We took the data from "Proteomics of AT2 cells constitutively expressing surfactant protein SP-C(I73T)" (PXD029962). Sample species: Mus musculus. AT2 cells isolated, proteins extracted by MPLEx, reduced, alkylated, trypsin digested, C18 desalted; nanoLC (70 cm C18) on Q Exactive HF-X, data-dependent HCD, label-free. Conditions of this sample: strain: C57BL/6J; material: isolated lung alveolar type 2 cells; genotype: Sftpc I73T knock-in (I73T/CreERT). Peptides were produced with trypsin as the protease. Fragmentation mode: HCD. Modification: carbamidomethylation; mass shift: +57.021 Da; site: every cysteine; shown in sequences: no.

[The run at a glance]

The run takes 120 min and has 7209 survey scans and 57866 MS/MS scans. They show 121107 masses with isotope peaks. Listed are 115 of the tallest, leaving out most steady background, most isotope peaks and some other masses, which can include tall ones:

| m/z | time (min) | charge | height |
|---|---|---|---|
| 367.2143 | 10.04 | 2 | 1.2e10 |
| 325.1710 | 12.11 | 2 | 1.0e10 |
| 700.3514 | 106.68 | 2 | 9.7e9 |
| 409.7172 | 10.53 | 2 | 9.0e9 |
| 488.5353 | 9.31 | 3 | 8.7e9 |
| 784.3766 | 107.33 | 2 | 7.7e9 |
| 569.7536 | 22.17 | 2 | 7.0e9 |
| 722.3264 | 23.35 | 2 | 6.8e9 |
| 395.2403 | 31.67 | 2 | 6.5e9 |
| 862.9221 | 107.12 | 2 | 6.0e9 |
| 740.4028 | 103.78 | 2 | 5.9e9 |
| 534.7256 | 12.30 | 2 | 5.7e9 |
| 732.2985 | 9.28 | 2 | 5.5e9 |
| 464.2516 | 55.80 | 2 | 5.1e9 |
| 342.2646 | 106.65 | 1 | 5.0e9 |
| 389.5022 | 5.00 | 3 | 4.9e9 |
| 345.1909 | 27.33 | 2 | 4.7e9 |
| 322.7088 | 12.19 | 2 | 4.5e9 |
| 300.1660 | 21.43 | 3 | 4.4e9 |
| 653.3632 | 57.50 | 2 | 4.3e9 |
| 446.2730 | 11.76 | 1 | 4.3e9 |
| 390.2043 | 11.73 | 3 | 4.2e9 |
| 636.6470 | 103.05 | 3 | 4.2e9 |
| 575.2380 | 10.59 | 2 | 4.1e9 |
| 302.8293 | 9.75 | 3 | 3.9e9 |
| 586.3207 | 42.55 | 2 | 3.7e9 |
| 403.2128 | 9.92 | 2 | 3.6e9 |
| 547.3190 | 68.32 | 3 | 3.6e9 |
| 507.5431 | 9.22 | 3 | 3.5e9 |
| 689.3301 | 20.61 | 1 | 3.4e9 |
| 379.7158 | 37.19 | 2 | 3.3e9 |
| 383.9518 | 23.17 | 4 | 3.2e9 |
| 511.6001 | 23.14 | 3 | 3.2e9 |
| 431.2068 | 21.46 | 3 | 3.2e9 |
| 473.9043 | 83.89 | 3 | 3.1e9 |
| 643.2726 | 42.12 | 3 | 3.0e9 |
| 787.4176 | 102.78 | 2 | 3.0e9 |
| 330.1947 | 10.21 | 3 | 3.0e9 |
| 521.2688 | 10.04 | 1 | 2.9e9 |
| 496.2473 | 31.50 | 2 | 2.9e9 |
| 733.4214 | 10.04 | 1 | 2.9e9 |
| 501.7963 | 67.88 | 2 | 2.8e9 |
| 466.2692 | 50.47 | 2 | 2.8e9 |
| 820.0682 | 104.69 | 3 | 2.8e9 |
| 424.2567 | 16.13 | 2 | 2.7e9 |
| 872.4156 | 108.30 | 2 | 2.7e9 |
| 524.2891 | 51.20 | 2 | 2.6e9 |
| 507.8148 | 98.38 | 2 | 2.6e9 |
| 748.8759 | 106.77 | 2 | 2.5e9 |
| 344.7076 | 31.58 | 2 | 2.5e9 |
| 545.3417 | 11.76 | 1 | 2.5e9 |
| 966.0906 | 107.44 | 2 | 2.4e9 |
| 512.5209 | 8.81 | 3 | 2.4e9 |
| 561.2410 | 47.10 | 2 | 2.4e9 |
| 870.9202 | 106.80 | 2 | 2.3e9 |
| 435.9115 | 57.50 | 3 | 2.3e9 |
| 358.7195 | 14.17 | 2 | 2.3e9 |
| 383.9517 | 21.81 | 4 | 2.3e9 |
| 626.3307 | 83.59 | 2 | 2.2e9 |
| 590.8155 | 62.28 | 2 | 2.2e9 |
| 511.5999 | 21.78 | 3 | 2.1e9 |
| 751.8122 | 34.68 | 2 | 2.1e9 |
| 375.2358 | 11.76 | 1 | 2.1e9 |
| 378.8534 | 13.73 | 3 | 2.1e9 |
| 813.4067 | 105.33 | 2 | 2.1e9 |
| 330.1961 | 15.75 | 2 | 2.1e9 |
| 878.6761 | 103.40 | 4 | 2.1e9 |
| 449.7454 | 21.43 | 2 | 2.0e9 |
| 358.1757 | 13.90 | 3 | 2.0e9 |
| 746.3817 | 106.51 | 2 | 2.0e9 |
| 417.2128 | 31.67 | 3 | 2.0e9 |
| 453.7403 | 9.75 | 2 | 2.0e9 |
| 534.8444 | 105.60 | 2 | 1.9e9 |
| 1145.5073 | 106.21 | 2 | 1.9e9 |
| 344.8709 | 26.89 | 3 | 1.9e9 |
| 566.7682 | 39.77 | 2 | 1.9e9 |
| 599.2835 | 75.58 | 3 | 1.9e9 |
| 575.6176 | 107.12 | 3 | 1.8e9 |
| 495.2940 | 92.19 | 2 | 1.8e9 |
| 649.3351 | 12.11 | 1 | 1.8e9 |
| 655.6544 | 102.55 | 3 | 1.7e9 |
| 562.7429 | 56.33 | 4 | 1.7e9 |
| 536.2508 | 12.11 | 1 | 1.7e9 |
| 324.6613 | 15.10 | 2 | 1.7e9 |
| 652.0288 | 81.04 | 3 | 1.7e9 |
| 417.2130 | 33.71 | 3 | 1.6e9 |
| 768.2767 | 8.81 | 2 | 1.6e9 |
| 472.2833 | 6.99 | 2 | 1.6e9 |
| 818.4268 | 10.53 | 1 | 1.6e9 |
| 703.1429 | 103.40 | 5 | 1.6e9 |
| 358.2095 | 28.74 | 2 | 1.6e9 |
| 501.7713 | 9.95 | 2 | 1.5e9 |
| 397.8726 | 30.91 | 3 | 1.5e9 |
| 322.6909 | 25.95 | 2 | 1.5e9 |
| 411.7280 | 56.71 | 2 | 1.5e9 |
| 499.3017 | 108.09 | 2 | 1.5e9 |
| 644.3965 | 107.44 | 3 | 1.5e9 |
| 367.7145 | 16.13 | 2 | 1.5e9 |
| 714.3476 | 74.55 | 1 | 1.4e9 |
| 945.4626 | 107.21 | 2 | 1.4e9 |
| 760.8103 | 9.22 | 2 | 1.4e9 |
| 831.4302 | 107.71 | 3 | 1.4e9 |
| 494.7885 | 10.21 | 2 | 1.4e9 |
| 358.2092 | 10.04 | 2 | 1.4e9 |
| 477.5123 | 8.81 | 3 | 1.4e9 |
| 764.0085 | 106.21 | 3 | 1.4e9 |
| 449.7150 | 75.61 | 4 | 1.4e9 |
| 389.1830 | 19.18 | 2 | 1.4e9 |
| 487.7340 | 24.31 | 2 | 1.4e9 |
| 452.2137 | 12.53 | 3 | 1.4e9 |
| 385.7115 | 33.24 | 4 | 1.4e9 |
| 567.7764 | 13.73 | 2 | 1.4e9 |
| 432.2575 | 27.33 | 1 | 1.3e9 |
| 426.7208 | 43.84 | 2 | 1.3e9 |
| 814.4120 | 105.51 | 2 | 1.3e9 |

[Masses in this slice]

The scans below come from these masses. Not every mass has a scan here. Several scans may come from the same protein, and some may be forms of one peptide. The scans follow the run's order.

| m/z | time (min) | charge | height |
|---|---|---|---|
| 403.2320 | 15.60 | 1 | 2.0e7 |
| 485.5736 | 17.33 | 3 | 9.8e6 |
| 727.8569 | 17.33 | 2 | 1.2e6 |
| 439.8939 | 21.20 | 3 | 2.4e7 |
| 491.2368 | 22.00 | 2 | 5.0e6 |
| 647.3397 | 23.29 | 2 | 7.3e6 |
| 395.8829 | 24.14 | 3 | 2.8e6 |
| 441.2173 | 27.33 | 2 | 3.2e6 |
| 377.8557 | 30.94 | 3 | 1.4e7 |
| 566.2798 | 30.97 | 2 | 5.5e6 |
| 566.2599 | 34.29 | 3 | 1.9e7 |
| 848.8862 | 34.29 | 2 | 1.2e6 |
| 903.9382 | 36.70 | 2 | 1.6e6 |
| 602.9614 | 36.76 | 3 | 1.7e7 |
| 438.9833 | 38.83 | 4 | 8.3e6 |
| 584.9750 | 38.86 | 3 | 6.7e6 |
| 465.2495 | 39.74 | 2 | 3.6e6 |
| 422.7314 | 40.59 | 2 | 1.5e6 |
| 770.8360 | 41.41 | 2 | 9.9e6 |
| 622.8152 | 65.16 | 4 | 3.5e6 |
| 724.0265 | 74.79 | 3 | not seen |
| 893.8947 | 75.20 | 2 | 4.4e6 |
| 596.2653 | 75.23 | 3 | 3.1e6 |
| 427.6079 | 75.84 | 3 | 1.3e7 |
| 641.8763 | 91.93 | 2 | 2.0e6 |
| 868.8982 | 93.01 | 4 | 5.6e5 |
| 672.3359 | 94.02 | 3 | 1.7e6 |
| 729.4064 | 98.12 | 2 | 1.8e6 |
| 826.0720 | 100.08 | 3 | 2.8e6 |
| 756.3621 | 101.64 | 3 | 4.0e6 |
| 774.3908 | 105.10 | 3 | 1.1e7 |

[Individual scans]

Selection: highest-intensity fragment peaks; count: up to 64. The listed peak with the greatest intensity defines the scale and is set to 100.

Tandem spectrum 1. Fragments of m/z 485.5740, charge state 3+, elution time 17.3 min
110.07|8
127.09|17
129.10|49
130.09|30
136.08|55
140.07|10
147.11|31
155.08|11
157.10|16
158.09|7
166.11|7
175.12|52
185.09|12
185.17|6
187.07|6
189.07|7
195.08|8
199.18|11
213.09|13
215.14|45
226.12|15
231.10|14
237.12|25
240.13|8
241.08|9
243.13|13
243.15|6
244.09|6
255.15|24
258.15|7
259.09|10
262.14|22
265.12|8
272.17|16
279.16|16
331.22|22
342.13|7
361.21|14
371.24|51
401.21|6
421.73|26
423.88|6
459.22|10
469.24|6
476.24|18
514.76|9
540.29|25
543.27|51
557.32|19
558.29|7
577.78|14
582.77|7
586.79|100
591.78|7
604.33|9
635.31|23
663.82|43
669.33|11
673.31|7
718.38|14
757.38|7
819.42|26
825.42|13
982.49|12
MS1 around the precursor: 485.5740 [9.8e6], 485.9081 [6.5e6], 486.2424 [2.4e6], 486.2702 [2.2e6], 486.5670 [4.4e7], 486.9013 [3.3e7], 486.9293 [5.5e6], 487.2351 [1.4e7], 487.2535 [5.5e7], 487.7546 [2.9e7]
Assignments: y1-18 at 129.10; y1-17 at 130.09; Y immonium at 136.08; y1 at 147.11; a2 at 215.14; b2 at 243.13; y2 at 262.14; y3 at 361.21; internal-TNKD at 459.22; y4 at 476.24; y5 at 604.33; y6 at 718.38; y7 at 819.42; y8 at 982.49
Match: LEETYTNKDVDK (prob. 99%)
Source protein: Hydroxymethylglutaryl-CoA synthase, mitochondrial (Hmgcs2, P54869)

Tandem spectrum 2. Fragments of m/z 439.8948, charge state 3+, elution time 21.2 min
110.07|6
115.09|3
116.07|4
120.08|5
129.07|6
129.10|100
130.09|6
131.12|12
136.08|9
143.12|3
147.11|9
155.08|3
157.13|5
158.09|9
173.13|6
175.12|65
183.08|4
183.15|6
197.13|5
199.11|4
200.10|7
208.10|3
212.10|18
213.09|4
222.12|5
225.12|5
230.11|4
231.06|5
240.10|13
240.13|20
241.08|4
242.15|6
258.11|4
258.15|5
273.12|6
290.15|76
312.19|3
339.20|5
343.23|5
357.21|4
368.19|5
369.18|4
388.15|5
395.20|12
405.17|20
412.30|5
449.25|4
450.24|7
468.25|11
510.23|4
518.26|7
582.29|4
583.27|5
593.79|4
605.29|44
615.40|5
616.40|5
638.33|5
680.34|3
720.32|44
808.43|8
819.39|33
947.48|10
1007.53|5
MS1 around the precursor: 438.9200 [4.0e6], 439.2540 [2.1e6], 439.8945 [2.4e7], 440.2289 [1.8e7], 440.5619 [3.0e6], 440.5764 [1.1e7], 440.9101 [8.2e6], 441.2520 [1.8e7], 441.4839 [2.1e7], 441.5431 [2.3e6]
Assignments: y1-17 at 158.09; y1 at 175.12; b2-17 at 225.12; internal-QE-28 at 230.11; internal-DD at 231.06; internal-QE-18 at 240.10; internal-EK-18 at 240.13; b2 at 242.15; internal-QE at 258.11; internal-EK at 258.15; y2-17 at 273.12; y2 at 290.15; internal-EKV-18 at 339.20; internal-EKV at 357.21; y3-17 at 388.15; y3 at 405.17; y4 at 518.26; y10-18^2+ at 593.79; y5 at 605.29; y6 at 720.32; y7 at 819.39; y8 at 947.48
Match: IQEKVDSIDDR (prob. 99%)
Source protein: Spectrin beta chain, non-erythrocytic 1 (Sptbn1, Q62261)

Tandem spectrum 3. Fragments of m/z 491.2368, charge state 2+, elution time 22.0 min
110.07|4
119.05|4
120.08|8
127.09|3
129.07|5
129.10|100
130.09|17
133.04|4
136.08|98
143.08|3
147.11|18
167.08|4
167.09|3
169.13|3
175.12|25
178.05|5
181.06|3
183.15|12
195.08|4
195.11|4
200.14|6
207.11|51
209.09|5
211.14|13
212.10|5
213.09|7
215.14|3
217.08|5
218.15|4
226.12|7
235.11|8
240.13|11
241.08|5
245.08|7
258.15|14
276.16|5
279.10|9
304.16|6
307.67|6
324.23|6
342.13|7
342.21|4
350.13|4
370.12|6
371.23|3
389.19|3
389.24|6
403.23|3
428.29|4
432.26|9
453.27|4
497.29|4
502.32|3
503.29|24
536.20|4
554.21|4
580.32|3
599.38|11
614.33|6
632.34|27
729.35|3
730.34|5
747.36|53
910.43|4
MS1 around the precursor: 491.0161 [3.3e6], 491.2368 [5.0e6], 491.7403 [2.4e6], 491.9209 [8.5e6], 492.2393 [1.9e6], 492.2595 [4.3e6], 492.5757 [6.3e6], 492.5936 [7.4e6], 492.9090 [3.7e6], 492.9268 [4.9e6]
Assignments: Y immonium at 136.08; y1 at 175.12; internal-AK at 200.14; a2 at 207.11; internal-DE-28 at 217.08; b2 at 235.11; internal-KE-18 at 240.13; internal-DE at 245.08; internal-KE at 258.15; internal-YD at 279.10; y2 at 304.16; y5-18^2+ at 307.67; b3 at 350.13; y3 at 432.26; y4 at 503.29; y5-18 at 614.33; y5 at 632.34; y6-18 at 729.35; y6-17 at 730.34; y6 at 747.36; y7 at 910.43
Match: AYDEAKER (prob. 99%)
Source protein: C-1-tetrahydrofolate synthase, cytoplasmic (Mthfd1, Q922D8)

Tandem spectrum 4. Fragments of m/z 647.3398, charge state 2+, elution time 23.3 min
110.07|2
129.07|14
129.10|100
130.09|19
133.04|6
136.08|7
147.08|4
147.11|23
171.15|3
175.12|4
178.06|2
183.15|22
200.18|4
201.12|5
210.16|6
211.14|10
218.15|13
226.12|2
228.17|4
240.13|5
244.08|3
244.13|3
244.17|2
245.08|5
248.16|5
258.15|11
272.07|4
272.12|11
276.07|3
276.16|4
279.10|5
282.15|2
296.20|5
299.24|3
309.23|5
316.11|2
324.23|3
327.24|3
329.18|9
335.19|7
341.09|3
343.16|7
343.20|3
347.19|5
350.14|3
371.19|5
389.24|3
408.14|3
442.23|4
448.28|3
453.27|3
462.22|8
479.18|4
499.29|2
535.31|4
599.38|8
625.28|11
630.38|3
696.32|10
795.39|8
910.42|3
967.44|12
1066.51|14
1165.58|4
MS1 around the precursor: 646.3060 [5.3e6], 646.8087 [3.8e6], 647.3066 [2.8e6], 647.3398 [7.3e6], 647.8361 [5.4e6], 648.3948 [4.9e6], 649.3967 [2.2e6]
Assignments: y1-18 at 129.10; y1-17 at 130.09; Y immonium at 136.08; y1 at 147.11; a2 at 200.18; y2-17 at 201.12; b2-18 at 210.16; b2-17 at 211.14; y2 at 218.15; b2 at 228.17; internal-VGD at 272.12; a3 at 299.24; b3-18 at 309.23; internal-DEA at 316.11; b3 at 327.24; y3-18 at 329.18; internal-GDVA at 343.16; y3 at 347.19; internal-AYD at 350.14; internal-VVGD at 371.19; internal-YDE at 408.14; y4 at 462.22; internal-AYDE at 479.18; b5 at 499.29; y5 at 625.28; y6 at 696.32; y7 at 795.39; y8 at 910.42; y9 at 967.44; y10 at 1066.51; y11 at 1165.58
Match: KVVGDVAYDEAK (prob. 99%)
Source protein: C-1-tetrahydrofolate synthase, cytoplasmic (Mthfd1, Q922D8)

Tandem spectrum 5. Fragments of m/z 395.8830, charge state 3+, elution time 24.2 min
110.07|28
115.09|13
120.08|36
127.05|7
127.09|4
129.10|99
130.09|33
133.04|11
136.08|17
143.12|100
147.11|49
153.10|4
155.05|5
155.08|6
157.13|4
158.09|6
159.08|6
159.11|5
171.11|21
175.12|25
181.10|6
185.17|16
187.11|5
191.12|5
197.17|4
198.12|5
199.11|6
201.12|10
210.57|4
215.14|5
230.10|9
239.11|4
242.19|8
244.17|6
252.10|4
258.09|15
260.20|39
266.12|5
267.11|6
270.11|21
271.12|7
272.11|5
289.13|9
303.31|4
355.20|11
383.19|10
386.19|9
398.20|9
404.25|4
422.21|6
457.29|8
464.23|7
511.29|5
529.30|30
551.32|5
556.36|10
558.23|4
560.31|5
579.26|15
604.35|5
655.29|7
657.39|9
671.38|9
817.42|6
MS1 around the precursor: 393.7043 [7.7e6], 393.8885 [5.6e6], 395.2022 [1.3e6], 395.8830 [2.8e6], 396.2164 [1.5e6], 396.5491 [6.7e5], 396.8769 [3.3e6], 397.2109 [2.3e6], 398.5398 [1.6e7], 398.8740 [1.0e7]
Assignments: y1-18 at 129.10; y1-17 at 130.09; C(cam) immonium at 133.04; a2 at 143.12; y1 at 147.11; b2-18 at 153.10; b2 at 171.11; y2-18 at 242.19; a3 at 244.17; y2 at 260.20; internal-PGD at 270.11; internal-PGDI at 383.19; internal-PCK at 386.19; internal-KPGD at 398.20; y5-18 at 511.29; y5 at 529.30; internal-PCKPGD at 655.29; y6 at 657.39; y7 at 817.42
Match: GITPCKPGDIK (prob. 99%)
Source protein: Dihydroxyacetone phosphate acyltransferase (Gnpat, P98192)

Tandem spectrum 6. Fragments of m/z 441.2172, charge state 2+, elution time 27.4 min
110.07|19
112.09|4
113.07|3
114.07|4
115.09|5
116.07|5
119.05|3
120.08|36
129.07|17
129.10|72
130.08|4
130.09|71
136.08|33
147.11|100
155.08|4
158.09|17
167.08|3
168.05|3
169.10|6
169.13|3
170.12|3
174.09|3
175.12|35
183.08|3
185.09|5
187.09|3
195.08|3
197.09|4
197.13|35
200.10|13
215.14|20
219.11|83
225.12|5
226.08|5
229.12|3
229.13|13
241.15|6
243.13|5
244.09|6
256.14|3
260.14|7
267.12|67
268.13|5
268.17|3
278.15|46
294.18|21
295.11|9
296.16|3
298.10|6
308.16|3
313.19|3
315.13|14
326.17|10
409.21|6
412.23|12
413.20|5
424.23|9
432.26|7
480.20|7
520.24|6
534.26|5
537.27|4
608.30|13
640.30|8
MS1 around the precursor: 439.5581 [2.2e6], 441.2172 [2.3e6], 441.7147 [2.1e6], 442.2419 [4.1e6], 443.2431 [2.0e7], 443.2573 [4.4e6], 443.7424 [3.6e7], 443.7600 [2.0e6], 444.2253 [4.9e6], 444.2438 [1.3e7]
Assignments: no assignments
Match: no confident match

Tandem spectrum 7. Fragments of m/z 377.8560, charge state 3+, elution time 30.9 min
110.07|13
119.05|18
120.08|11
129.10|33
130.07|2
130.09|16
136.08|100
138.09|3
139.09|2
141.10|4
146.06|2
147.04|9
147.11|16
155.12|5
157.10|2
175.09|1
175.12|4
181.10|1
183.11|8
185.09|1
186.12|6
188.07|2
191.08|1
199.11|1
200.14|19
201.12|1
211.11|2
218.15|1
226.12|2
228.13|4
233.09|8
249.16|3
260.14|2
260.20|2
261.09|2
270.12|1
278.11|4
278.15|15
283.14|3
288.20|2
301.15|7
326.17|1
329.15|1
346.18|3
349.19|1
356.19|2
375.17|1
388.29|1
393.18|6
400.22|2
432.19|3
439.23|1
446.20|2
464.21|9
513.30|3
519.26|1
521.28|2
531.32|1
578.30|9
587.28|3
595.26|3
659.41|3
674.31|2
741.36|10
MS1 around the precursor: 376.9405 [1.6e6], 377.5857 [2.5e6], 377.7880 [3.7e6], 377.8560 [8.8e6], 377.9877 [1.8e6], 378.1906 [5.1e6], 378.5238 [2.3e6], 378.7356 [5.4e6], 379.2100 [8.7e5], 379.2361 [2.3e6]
Assignments: y1-18 at 129.10; y1-17 at 130.09; Y immonium at 136.08; y1 at 147.11; internal-GK at 186.12; internal-NL-28 at 200.14; internal-NL at 228.13; y2-18 at 260.14; b2-17 at 261.09; b2 at 278.11; y2 at 278.15; internal-GKD at 301.15; internal-YGK at 349.19; y3-18 at 375.17; y3 at 393.18; internal-GKDM at 432.19; internal-YGKD at 464.21; y4 at 521.28; y5 at 578.30; y6 at 741.36
Match: YNLYGKDMK (prob. 99%)
Source protein: Glutathione S-transferase A3 (Gsta3, P30115)

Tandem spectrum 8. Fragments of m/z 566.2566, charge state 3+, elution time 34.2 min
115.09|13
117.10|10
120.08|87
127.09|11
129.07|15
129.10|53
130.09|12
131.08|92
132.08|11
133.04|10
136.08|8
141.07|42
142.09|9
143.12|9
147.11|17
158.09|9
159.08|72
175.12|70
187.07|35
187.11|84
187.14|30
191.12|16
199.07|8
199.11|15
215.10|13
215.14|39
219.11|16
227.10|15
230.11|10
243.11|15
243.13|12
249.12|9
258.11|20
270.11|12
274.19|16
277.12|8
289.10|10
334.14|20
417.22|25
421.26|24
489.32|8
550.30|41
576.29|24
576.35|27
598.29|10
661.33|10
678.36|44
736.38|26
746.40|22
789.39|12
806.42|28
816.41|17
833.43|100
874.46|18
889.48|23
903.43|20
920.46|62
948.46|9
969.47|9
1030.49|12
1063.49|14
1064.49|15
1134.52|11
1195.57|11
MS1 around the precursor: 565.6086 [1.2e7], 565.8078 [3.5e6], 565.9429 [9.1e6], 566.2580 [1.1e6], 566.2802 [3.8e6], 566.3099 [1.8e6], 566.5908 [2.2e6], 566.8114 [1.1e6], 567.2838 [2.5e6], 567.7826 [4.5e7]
Assignments: F immonium at 120.08; a2 at 131.08; C(cam) immonium at 133.04; b2-18 at 141.07; y1-17 at 158.09; b2 at 159.08; y1 at 175.12; b3 at 230.11; internal-AGE at 258.11; internal-GEF at 334.14; y7^2+ at 417.22; y4 at 489.32; y5 at 576.35; y6 at 736.38; y7-17 at 816.41; y7 at 833.43; y8 at 948.46; y9 at 1063.49; y9 isotope at 1064.49; y10 at 1134.52
Match: SAAGEFADDPCSSVKR (prob. 90%)
Source protein: Catenin alpha-1 (Ctnna1, P26231)

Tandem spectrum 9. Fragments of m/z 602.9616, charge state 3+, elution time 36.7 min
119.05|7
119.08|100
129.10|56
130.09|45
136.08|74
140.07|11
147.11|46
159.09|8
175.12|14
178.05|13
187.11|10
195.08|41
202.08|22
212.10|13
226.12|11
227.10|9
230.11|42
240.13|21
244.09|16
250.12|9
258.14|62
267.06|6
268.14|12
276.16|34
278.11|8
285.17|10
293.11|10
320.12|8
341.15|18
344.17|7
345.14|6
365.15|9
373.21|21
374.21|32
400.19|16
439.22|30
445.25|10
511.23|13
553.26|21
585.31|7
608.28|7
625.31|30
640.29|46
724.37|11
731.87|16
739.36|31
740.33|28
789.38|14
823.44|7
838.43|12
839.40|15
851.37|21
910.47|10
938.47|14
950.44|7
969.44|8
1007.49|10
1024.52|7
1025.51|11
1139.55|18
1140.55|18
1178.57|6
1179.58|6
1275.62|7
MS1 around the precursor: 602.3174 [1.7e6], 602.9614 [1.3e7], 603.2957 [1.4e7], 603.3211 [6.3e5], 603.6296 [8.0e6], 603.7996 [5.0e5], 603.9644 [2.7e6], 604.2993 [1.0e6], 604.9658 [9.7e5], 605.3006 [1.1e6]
Assignments: y1-18 at 129.10; y1-17 at 130.09; Y immonium at 136.08; y1 at 147.11; b2-18 at 212.10; b2 at 230.11; y2-18 at 258.14; y2 at 276.16; internal-PQD at 341.15; b3 at 345.14; internal-SNY at 365.15; internal-DQR at 400.19; y3 at 439.22; y4 at 553.26; y5 at 640.29; y12^2+ at 731.87; y6 at 739.36; y13^2+ at 789.38; y7 at 838.43; b8 at 969.44; y10 at 1178.57; y10 isotope at 1179.58
Match: TQDQRPQDVVSNYEK (prob. 99%)
Source protein: Mitochondria-eating protein (Spata18, Q0P557)

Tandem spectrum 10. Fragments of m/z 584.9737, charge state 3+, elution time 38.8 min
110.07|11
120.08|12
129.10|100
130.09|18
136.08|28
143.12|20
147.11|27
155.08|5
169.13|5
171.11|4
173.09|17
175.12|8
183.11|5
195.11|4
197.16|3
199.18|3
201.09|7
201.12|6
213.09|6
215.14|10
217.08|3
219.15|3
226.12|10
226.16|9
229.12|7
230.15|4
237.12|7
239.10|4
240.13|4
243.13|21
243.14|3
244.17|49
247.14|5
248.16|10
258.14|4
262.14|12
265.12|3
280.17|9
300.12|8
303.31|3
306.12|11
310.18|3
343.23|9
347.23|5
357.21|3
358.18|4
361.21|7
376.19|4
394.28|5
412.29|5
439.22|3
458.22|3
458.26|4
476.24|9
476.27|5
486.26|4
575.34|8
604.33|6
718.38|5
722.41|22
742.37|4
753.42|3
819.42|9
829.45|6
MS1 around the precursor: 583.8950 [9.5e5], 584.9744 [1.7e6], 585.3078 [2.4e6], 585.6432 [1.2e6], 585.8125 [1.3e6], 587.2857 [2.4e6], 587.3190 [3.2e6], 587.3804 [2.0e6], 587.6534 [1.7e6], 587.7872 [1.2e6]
Compared with scan 1, this peptide measures about 298.20 Da heavier. Shared peaks include scan 1's y1, y2, y3, y4, y5, y6 and y7.
Assignments: y1-18 at 129.10; y1-17 at 130.09; Y immonium at 136.08; a2 at 143.12; y1 at 147.11; b2 at 171.11; y2 at 262.14; internal-NKD at 358.18; y3 at 361.21; b4-18 at 394.28; b4 at 412.29; y4-18 at 458.22; y4 at 476.24; y5 at 604.33; y6 at 718.38; b7-18 at 753.42; y7 at 819.42
Match: GLKLEETYTNKDVDK (prob. 99%)
Source protein: Hydroxymethylglutaryl-CoA synthase, mitochondrial (Hmgcs2, P54869)

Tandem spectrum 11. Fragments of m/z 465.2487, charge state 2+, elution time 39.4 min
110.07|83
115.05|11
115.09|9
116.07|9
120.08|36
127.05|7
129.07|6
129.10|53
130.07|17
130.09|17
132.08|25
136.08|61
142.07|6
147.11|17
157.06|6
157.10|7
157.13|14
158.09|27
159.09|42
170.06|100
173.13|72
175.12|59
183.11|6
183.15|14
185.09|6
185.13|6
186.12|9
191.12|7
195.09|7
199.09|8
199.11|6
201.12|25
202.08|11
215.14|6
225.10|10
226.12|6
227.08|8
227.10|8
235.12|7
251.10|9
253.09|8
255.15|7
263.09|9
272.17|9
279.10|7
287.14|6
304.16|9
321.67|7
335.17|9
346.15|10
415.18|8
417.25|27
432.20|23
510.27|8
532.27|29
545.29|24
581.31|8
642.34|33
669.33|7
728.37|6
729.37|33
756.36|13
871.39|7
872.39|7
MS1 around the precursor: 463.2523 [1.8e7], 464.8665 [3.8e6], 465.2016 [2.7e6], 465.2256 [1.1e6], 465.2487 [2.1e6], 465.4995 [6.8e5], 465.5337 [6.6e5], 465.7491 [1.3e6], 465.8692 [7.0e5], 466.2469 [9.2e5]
Assignments: y1-17 at 158.09; a2 at 173.13; y1 at 175.12; b2-18 at 183.11; b2 at 201.12; y2-17 at 255.15; y2 at 272.17; y5^2+ at 321.67; y3-17 at 415.18; y3 at 432.20; y4 at 545.29; y5 at 642.34; y6 at 729.37
Match: SLSPICPR (prob. 99%)
Source protein: Mitochondria-eating protein (Spata18, Q0P557)
Further peaks fit a co-eluting peptide: WGDYDSHDIER (3+, m/z 464.87): y2 at 304.16; y3 at 417.25; y4 at 532.27; y5 at 669.33; y6 at 756.36; y7 at 871.39

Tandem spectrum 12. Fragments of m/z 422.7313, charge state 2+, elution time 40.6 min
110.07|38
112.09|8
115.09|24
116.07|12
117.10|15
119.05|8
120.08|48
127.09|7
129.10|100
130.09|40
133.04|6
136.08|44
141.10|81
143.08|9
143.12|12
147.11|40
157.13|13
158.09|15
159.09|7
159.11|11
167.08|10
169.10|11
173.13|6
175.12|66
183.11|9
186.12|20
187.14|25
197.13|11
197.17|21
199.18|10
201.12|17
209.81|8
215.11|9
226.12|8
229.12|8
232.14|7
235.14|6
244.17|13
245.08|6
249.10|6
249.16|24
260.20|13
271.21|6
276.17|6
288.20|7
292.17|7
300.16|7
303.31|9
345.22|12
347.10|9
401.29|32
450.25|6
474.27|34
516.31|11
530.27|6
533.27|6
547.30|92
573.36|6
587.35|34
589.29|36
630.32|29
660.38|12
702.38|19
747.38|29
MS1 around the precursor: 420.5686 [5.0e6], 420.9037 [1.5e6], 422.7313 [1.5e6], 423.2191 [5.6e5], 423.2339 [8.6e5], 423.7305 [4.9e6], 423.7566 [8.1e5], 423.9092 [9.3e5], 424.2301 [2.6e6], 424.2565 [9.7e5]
Assignments: R-17 immonium at 112.09; a2 at 115.09; b2 at 143.08; y1-17 at 158.09; y1 at 175.12; y2-17 at 215.11; y2 at 232.14; y3 at 345.22; y4 at 474.27; y5 at 589.29; y6 at 702.38
Match: AALDELGR (prob. 99%)
Source protein: Vimentin-type intermediate filament-associated coiled-coil protein (Vmac, Q8BP01)
Further peaks fit a co-eluting peptide: VCADLIR (2+, m/z 423.73): y2 at 288.20; y3 at 401.29; y4 at 516.31; y5 at 587.35; y6 at 747.38

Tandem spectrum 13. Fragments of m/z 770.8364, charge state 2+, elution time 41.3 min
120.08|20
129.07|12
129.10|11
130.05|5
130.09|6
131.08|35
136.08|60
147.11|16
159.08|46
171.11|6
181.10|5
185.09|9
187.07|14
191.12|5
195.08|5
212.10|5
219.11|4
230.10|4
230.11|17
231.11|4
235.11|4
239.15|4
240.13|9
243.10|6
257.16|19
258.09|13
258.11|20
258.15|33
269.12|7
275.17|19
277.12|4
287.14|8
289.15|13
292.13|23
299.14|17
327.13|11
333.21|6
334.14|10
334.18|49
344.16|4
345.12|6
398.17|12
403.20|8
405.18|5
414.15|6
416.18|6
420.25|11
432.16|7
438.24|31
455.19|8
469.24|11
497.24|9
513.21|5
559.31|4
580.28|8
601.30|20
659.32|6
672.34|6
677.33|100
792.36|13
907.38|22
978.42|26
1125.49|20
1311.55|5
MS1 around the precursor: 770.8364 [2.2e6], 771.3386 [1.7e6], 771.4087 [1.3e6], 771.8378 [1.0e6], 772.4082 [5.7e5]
Compared with scan 8, the neutral mass is about 156.09 Da lighter. Recurring here: that scan's b2 and b3. Moved by the same mass: that scan's y5 to 420.25 (y4 here), y6 to 580.28 (y5 here), y7 to 677.33 (y6 here), y8 to 792.36 (y7 here), y9 to 907.38 (y8 here).
Assignments: F immonium at 120.08; internal-AG at 129.07; y1-18 at 129.10; y1-17 at 130.09; a2 at 131.08; y1 at 147.11; b2 at 159.08; internal-GE at 187.07; internal-FA-28 at 191.12; b3-18 at 212.10; internal-FA at 219.11; internal-PC-28 at 230.10; b3 at 230.11; internal-PC at 258.09; internal-AGE at 258.11; b4-18 at 269.12; internal-EF at 277.12; b4 at 287.14; y3 at 333.21; internal-GEF at 334.14; internal-PCS at 345.12; b5-18 at 398.17; internal-AGEF at 405.18; b5 at 416.18; y4 at 420.25; internal-PCSS at 432.16; y5 at 580.28; y6-18 at 659.32; y6 at 677.33; y7 at 792.36; y8 at 907.38; y9 at 978.42; y10 at 1125.49; y12 at 1311.55
Match: SAAGEFADDPCSSVK (prob. 99%)
Source protein: Catenin alpha-1 (Ctnna1, P26231)

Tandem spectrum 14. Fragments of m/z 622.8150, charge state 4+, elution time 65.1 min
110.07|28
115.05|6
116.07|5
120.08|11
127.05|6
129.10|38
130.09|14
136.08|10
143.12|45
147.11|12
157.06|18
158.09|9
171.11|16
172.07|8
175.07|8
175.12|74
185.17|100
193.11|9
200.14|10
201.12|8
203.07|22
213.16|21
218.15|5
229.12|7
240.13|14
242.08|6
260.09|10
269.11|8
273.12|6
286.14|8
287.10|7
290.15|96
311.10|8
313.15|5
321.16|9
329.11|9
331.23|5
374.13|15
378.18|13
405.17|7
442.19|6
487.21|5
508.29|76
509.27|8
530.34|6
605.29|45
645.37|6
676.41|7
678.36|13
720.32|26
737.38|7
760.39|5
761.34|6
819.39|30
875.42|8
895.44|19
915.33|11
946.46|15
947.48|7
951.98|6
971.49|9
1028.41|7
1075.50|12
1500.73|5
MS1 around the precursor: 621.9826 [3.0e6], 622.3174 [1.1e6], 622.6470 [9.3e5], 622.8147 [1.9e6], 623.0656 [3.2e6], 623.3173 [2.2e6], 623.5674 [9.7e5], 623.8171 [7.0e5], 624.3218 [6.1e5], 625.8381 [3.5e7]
Relative to scan 2, this peptide measures about 1170.57 Da heavier. Shared peaks include that scan's y1, y2, y3, y5, y6, y7 and y8.
Assignments: y1-17 at 158.09; internal-GN at 172.07; internal-SD-28 at 175.07; y1 at 175.12; a2 at 185.17; internal-SI at 201.12; internal-SD at 203.07; b2 at 213.16; internal-ID at 229.12; internal-SDG-18 at 242.08; internal-SDG at 260.09; y2-17 at 273.12; internal-DGN at 287.10; y2 at 290.15; internal-SDGN at 374.13; y3 at 405.17; y5 at 605.29; y6 at 720.32; y12^2+ at 737.38; y7 at 819.39; y15^2+ at 895.44; y8 at 947.48; y16^2+ at 951.98
Match: LVSDGNINSDRIQEKVDSIDDR (prob. 99%)
Source protein: Spectrin beta chain, non-erythrocytic 1 (Sptbn1, Q62261)

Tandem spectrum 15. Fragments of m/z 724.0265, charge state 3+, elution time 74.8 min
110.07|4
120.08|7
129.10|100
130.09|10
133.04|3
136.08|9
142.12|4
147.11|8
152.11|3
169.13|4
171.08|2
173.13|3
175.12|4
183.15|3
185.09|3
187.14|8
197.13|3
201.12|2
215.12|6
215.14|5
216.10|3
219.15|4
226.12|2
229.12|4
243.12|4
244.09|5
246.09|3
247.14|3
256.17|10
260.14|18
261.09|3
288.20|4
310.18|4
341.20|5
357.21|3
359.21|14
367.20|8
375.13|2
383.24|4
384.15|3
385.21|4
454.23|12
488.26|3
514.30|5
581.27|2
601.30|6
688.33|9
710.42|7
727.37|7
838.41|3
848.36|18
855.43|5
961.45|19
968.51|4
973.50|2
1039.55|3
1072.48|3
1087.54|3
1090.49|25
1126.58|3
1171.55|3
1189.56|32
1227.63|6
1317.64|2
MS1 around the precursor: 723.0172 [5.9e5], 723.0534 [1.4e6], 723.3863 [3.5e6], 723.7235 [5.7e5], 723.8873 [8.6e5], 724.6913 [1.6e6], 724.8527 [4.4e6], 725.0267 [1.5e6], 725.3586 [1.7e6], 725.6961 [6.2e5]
Assignments: no assignments
Match: no confident match

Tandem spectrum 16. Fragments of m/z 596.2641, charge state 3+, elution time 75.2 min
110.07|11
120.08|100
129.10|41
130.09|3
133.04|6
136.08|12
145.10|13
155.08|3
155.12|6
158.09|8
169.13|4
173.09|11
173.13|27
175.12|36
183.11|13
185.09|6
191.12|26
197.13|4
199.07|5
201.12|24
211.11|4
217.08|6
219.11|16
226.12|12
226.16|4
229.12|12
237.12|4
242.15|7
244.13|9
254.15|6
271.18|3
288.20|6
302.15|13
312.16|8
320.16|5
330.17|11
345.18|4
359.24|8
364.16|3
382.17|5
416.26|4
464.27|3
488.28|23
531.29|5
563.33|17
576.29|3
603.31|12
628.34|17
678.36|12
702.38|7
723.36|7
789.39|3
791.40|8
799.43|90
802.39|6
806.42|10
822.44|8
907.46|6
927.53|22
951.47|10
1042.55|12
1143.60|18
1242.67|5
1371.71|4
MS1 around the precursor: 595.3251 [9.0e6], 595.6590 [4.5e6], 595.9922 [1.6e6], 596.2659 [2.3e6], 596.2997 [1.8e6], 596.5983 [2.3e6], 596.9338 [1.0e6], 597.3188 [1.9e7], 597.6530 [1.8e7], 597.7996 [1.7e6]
Assignments: F immonium at 120.08; C(cam) immonium at 133.04; a2 at 145.10; b2-18 at 155.08; y1-17 at 158.09; b2 at 173.09; y1 at 175.12; y2-17 at 271.18; y2 at 288.20; y3 at 416.26; y4 at 563.33; y5 at 678.36; y6-17 at 789.39; y6 at 806.42; y7 at 907.46
Match: TAESEMCATQDFQLR (prob. 99%)
Source protein: Mitochondria-eating protein (Spata18, Q0P557)
Further peaks fit a co-eluting peptide: LQEVFGCAIR (2+, m/z 596.81): b2 at 242.15; y3 at 359.24; y5 at 576.29; y6 at 723.36; y8 at 951.47

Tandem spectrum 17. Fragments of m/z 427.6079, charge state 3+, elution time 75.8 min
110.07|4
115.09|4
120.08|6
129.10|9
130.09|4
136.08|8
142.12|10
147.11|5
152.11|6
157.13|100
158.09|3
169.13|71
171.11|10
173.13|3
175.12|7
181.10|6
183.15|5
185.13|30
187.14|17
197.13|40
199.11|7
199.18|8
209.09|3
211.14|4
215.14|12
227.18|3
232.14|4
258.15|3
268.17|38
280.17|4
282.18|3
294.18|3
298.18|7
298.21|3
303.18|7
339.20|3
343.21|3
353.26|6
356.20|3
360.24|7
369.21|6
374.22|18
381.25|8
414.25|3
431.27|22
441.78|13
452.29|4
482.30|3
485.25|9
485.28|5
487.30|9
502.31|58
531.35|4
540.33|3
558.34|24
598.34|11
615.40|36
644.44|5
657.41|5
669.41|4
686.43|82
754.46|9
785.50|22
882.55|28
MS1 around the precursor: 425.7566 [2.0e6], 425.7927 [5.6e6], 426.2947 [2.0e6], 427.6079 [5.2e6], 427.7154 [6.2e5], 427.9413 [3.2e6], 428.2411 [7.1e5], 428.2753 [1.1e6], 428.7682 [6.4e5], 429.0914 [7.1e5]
Assignments: y1-18 at 129.10; y1-17 at 130.09; y1 at 147.11; a2 at 157.13; internal-PV-28 at 169.13; internal-VA at 171.11; internal-TP-18 at 181.10; b2 at 185.13; internal-LT-28 at 187.14; internal-PV at 197.13; internal-TP at 199.11; internal-LL-28 at 199.18; internal-LT at 215.14; internal-LL at 227.18; internal-PVA at 268.17; internal-TPV-18 at 280.17; internal-TPV at 298.18; b3 at 298.21; y3-17 at 343.21; internal-AAGR at 356.20; y3 at 360.24; internal-TPVA at 369.21; b4-18 at 381.25; y4-17 at 414.25; y4 at 431.27; y9^2+ at 441.78; internal-PVAIA at 452.29; y5-17 at 485.28; y5 at 502.31; y6 at 615.40; y7-17 at 669.41; y7 at 686.43; y8 at 785.50; y9 at 882.55
Match: ALLTPVAIAAGRK (prob. 99%)
Source protein: Glutathione reductase, mitochondrial (Gsr, P47791)

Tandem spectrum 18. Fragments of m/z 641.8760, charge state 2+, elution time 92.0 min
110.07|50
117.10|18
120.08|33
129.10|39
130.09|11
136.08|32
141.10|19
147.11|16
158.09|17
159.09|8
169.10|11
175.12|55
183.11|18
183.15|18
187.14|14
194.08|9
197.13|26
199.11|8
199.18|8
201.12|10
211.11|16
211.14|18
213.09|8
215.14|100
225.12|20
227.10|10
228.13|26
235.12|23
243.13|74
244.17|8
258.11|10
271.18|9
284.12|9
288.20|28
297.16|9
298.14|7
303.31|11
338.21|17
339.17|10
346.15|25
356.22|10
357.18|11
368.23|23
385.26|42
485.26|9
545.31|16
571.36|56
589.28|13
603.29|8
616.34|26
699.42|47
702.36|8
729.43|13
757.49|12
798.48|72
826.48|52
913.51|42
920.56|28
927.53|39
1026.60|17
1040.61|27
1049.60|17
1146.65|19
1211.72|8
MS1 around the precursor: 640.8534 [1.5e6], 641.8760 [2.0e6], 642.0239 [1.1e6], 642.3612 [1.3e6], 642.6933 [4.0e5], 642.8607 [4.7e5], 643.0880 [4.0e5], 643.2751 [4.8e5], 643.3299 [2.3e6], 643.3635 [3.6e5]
Assignments: y1-17 at 158.09; y1 at 175.12; internal-PL-28 at 183.15; internal-VP at 197.13; internal-PL at 211.14; a2 at 215.14; b2-18 at 225.12; internal-VQ at 228.13; b2 at 243.13; y2-17 at 271.18; y2 at 288.20; b3-18 at 338.21; internal-EVQ-18 at 339.17; b3 at 356.22; internal-EVQ at 357.18; y3-17 at 368.23; y3 at 385.26; b4 at 485.26; y5 at 571.36; y6 at 699.42; y7 at 798.48; y8 at 927.53; y9 at 1040.61
Match: ELLEVQSVPLR (prob. 99%)
Source protein: Adenylate kinase 7 (Ak7, Q9D2H2)

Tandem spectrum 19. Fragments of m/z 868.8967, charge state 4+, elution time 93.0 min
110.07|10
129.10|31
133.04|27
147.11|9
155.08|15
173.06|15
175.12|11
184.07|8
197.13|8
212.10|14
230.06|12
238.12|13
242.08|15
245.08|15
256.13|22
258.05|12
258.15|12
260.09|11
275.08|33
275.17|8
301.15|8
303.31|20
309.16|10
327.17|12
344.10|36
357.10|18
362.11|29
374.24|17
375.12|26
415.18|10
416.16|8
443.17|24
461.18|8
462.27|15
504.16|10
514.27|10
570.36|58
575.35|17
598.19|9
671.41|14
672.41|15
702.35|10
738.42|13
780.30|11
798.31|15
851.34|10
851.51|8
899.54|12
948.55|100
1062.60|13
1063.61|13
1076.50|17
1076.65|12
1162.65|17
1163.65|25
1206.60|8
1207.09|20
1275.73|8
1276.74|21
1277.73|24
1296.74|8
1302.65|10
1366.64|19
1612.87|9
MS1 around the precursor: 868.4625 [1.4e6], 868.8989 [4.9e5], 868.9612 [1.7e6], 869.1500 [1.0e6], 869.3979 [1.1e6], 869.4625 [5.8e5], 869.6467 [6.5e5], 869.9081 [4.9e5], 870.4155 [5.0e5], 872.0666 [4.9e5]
Assignments: H immonium at 110.07; C(cam) immonium at 133.04; b2 at 173.06; y1 at 175.12; internal-PGT-18 at 238.12; b3-18 at 242.08; internal-PGT at 256.13; b3 at 260.09; internal-GTAA at 301.15; internal-PGTA at 327.17; b4-18 at 357.10; b4 at 375.12; internal-ACPN at 443.17; y4 at 462.27; b5 at 504.16; y5 at 575.35; y6 at 738.42; y7 at 851.51; y8 at 948.55; y9 at 1076.65; y21^2+ at 1206.60; y21^2+ isotope at 1207.09; y11 at 1296.74; y14 at 1612.87
Match: DGSDEPGTAACPNGSFHCTNTGYKPLYILSSR (prob. 90%)
Source protein: Glucosidase 2 subunit beta (Prkcsh, O08795)
Further peaks fit a co-eluting peptide: CNSVLTYNLTPVVQK (2+, m/z 868.46): y1 at 147.11; b2 at 275.08; y2 at 275.17; b3 at 362.11; y3 at 374.24; b4 at 461.18; y5 at 570.36; y6 at 671.41; y10 at 1162.65; y11 at 1275.73

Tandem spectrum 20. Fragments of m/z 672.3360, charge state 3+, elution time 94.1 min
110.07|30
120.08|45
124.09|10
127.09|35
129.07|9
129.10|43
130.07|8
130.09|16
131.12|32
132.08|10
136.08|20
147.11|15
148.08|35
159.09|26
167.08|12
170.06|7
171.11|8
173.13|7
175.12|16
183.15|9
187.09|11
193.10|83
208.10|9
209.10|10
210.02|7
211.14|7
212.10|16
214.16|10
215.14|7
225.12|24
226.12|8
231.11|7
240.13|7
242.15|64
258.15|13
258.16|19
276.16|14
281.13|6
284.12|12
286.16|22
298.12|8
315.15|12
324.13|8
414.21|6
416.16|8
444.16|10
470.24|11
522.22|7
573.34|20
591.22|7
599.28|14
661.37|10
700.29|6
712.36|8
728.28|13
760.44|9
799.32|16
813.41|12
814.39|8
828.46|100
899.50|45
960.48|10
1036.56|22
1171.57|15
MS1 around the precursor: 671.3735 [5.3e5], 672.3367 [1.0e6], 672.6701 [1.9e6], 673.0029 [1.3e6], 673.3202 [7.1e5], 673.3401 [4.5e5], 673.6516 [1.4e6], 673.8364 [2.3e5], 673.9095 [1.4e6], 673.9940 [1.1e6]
Assignments: H immonium at 110.07; F immonium at 120.08; y1 at 175.12; a2 at 214.16; b2-17 at 225.12; b2 at 242.15; internal-PGE at 284.12; internal-PGEC at 444.16; y5 at 573.34; internal-PGECF at 591.22; internal-PGECFH at 728.28; y8 at 828.46; y9 at 899.50; y10 at 1036.56
Match: IQFPGECFHAPSAPITSR (prob. 90%)
Source protein: Cilia- and flagella-associated protein 276 (Cfap276, Q9DAD0)

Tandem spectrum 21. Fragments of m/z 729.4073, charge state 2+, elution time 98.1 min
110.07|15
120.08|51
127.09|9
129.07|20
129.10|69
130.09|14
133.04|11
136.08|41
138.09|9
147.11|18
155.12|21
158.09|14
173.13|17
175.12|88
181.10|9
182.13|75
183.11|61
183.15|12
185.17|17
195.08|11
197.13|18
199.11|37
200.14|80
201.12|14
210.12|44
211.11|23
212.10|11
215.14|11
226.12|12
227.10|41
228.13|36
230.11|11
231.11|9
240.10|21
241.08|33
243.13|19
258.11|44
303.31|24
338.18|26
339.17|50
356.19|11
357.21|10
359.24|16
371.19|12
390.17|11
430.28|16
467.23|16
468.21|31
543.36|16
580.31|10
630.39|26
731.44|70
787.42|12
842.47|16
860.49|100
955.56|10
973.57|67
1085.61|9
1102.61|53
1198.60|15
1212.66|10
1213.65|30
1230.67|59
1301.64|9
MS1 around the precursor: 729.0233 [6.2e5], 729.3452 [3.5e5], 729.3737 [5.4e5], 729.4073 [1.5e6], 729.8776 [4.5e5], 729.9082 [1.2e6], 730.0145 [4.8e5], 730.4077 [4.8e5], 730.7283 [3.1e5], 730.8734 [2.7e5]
Assignments: y1-17 at 158.09; internal-SL-28 at 173.13; y1 at 175.12; internal-SL-18 at 183.11; a2 at 200.14; internal-SL at 201.12; b2-18 at 210.12; b2-17 at 211.11; internal-EL-28 at 215.14; b2 at 228.13; internal-QE-28 at 230.11; internal-QE-18 at 240.10; internal-EL at 243.13; internal-QE at 258.11; b3-18 at 338.18; b3-17 at 339.17; b3 at 356.19; y3 at 359.24; internal-QEL at 371.19; y4 at 430.28; b4-18 at 467.23; b4-17 at 468.21; y5 at 543.36; b5-18 at 580.31; y6 at 630.39; y7 at 731.44; y8-18 at 842.47; y8 at 860.49; y9-18 at 955.56; y9 at 973.57; y10 at 1102.61; y11-18 at 1212.66; y11-17 at 1213.65; y11 at 1230.67
Match: QVQELETSLAALR (prob. 99%)
Source protein: Golgin subfamily A member 2 (Golga2, Q921M4)

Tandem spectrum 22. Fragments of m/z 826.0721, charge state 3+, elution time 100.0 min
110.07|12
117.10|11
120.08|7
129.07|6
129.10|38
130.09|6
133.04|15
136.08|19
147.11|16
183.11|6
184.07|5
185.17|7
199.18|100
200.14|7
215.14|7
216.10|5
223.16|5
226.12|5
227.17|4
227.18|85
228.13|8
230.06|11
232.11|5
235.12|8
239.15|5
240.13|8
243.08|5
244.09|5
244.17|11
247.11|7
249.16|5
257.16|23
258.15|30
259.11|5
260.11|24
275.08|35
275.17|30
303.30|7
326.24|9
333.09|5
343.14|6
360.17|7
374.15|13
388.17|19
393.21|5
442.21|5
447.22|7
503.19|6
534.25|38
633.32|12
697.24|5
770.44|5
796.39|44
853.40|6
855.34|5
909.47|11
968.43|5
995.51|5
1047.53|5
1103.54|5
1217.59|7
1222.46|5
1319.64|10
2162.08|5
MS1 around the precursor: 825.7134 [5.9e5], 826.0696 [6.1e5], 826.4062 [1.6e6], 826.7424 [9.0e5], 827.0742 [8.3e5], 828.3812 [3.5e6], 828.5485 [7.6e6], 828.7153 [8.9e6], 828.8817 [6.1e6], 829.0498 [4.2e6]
Assignments: H immonium at 110.07; y1-18 at 129.10; y1-17 at 130.09; C(cam) immonium at 133.04; Y immonium at 136.08; y1 at 147.11; a2 at 199.18; internal-NI-28 at 200.14; internal-LT at 215.14; internal-TN at 216.10; b2 at 227.18; internal-NI at 228.13; internal-VC-28 at 232.11; internal-DQ at 244.09; y2-18 at 257.16; y2-17 at 258.15; internal-VC at 260.11; internal-CN at 275.08; y2 at 275.17; b3 at 326.24; internal-DGC at 333.09; internal-VCN at 374.15; internal-CNI at 388.17; y4 at 447.22; internal-CNID at 503.19; y5 at 534.25; y6 at 633.32; y7 at 796.39; y8 at 909.47; y10 at 1103.54; y11 at 1217.59
Match: LLVCNIDGCLTNGHIYVSGDQK (prob. 99%)
Source protein: N-acylneuraminate cytidylyltransferase (Cmas, Q99KK2)

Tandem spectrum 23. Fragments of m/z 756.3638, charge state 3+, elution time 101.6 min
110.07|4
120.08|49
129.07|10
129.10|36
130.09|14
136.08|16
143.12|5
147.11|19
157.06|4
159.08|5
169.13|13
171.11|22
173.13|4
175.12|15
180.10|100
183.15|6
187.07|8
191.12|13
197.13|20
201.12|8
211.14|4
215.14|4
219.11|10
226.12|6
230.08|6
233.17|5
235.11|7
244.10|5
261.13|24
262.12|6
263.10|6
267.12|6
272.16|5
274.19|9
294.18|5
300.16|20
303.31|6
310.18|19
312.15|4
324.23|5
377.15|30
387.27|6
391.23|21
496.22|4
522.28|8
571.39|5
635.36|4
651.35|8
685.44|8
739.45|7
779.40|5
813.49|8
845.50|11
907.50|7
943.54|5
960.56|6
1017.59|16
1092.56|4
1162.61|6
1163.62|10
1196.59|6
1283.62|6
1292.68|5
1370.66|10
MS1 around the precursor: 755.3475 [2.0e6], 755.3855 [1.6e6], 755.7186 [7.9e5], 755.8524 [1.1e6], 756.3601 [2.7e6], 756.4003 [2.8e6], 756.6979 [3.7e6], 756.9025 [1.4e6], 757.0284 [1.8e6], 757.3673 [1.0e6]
Assignments: F immonium at 120.08; y1-18 at 129.10; y1-17 at 130.09; Y immonium at 136.08; y1 at 147.11; b2-64 at 197.13; b2 at 261.13; y2 at 310.18; internal-FND at 377.15; y5 at 651.35; y6 at 779.40; y7 at 907.50; y10 at 1196.59; y11 at 1283.62; y12 at 1370.66
Match: LM[Oxidation]FNDFLSSSSDKQNNLYK (prob. 99%)
Source protein: Hydroxymethylglutaryl-CoA synthase, mitochondrial (Hmgcs2, P54869)

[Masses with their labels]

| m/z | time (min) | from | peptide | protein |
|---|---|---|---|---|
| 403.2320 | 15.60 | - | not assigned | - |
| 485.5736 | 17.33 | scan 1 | LEETYTNKDVDK | Hmgcs2 |
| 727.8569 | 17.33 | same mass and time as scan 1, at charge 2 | LEETYTNKDVDK | Hmgcs2 |
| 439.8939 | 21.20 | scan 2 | IQEKVDSIDDR | Sptbn1 |
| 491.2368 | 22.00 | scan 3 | AYDEAKER | Mthfd1 |
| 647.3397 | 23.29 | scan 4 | KVVGDVAYDEAK | Mthfd1 |
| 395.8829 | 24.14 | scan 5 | GITPCKPGDIK | Gnpat |
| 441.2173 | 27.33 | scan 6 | not assigned | - |
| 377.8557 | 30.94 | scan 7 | YNLYGKDMK | Gsta3 |
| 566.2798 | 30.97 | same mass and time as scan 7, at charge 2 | YNLYGKDMK | Gsta3 |
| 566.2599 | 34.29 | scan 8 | SAAGEFADDPCSSVKR | Ctnna1 |
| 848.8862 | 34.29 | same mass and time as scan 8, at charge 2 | SAAGEFADDPCSSVKR | Ctnna1 |
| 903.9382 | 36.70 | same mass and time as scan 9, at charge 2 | TQDQRPQDVVSNYEK | Spata18 |
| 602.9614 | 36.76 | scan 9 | TQDQRPQDVVSNYEK | Spata18 |
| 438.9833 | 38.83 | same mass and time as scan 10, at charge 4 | GLKLEETYTNKDVDK | Hmgcs2 |
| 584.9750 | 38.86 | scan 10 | GLKLEETYTNKDVDK | Hmgcs2 |
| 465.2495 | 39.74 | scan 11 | SLSPICPR | Spata18 |
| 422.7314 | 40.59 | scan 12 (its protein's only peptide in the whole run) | AALDELGR | Vmac (rests on one peptide) |
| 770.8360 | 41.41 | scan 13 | SAAGEFADDPCSSVK | Ctnna1 |
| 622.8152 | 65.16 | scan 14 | LVSDGNINSDRIQEKVDSIDDR | Sptbn1 |
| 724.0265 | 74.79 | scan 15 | not assigned | - |
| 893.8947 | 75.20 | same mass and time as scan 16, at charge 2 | TAESEMCATQDFQLR | Spata18 |
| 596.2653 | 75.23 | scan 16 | TAESEMCATQDFQLR | Spata18 |
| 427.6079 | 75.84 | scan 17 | ALLTPVAIAAGRK | Gsr |
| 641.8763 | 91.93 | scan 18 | ELLEVQSVPLR | Ak7 |
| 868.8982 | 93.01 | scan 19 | DGSDEPGTAACPNGSFHCTNTGYKPLYILSSR | Prkcsh |
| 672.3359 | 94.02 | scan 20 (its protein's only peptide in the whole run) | IQFPGECFHAPSAPITSR | Cfap276 (rests on one peptide) |
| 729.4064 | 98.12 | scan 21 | QVQELETSLAALR | Golga2 |
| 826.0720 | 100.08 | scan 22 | LLVCNIDGCLTNGHIYVSGDQK | Cmas |
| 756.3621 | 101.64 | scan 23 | LM[Oxidation]FNDFLSSSSDKQNNLYK | Hmgcs2 |
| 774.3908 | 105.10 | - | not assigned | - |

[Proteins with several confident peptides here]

- Scans 1, 10 and 23: 3 peptides of Hydroxymethylglutaryl-CoA synthase, mitochondrial (Hmgcs2, P54869). These scans cover residues 315-333 and 340-354 of its 508 residues.
- Scans 2 and 14: 2 peptides of Spectrin beta chain, non-erythrocytic 1 (Sptbn1, Q62261). These scans cover residues 1235-1256 of its 2363 residues.
- Scans 3 and 4: 2 peptides of C-1-tetrahydrofolate synthase, cytoplasmic (Mthfd1, Q922D8). These scans cover residues 251-264 of its 935 residues.
- Scans 8 and 13: 2 peptides of Catenin alpha-1 (Ctnna1, P26231). These scans cover residues 106-121 of its 906 residues.
- Scans 9, 11 and 16: 3 peptides of Mitochondria-eating protein (Spata18, Q0P557). These scans cover residues 94-108, 204-218 and 506-513 of its 537 residues.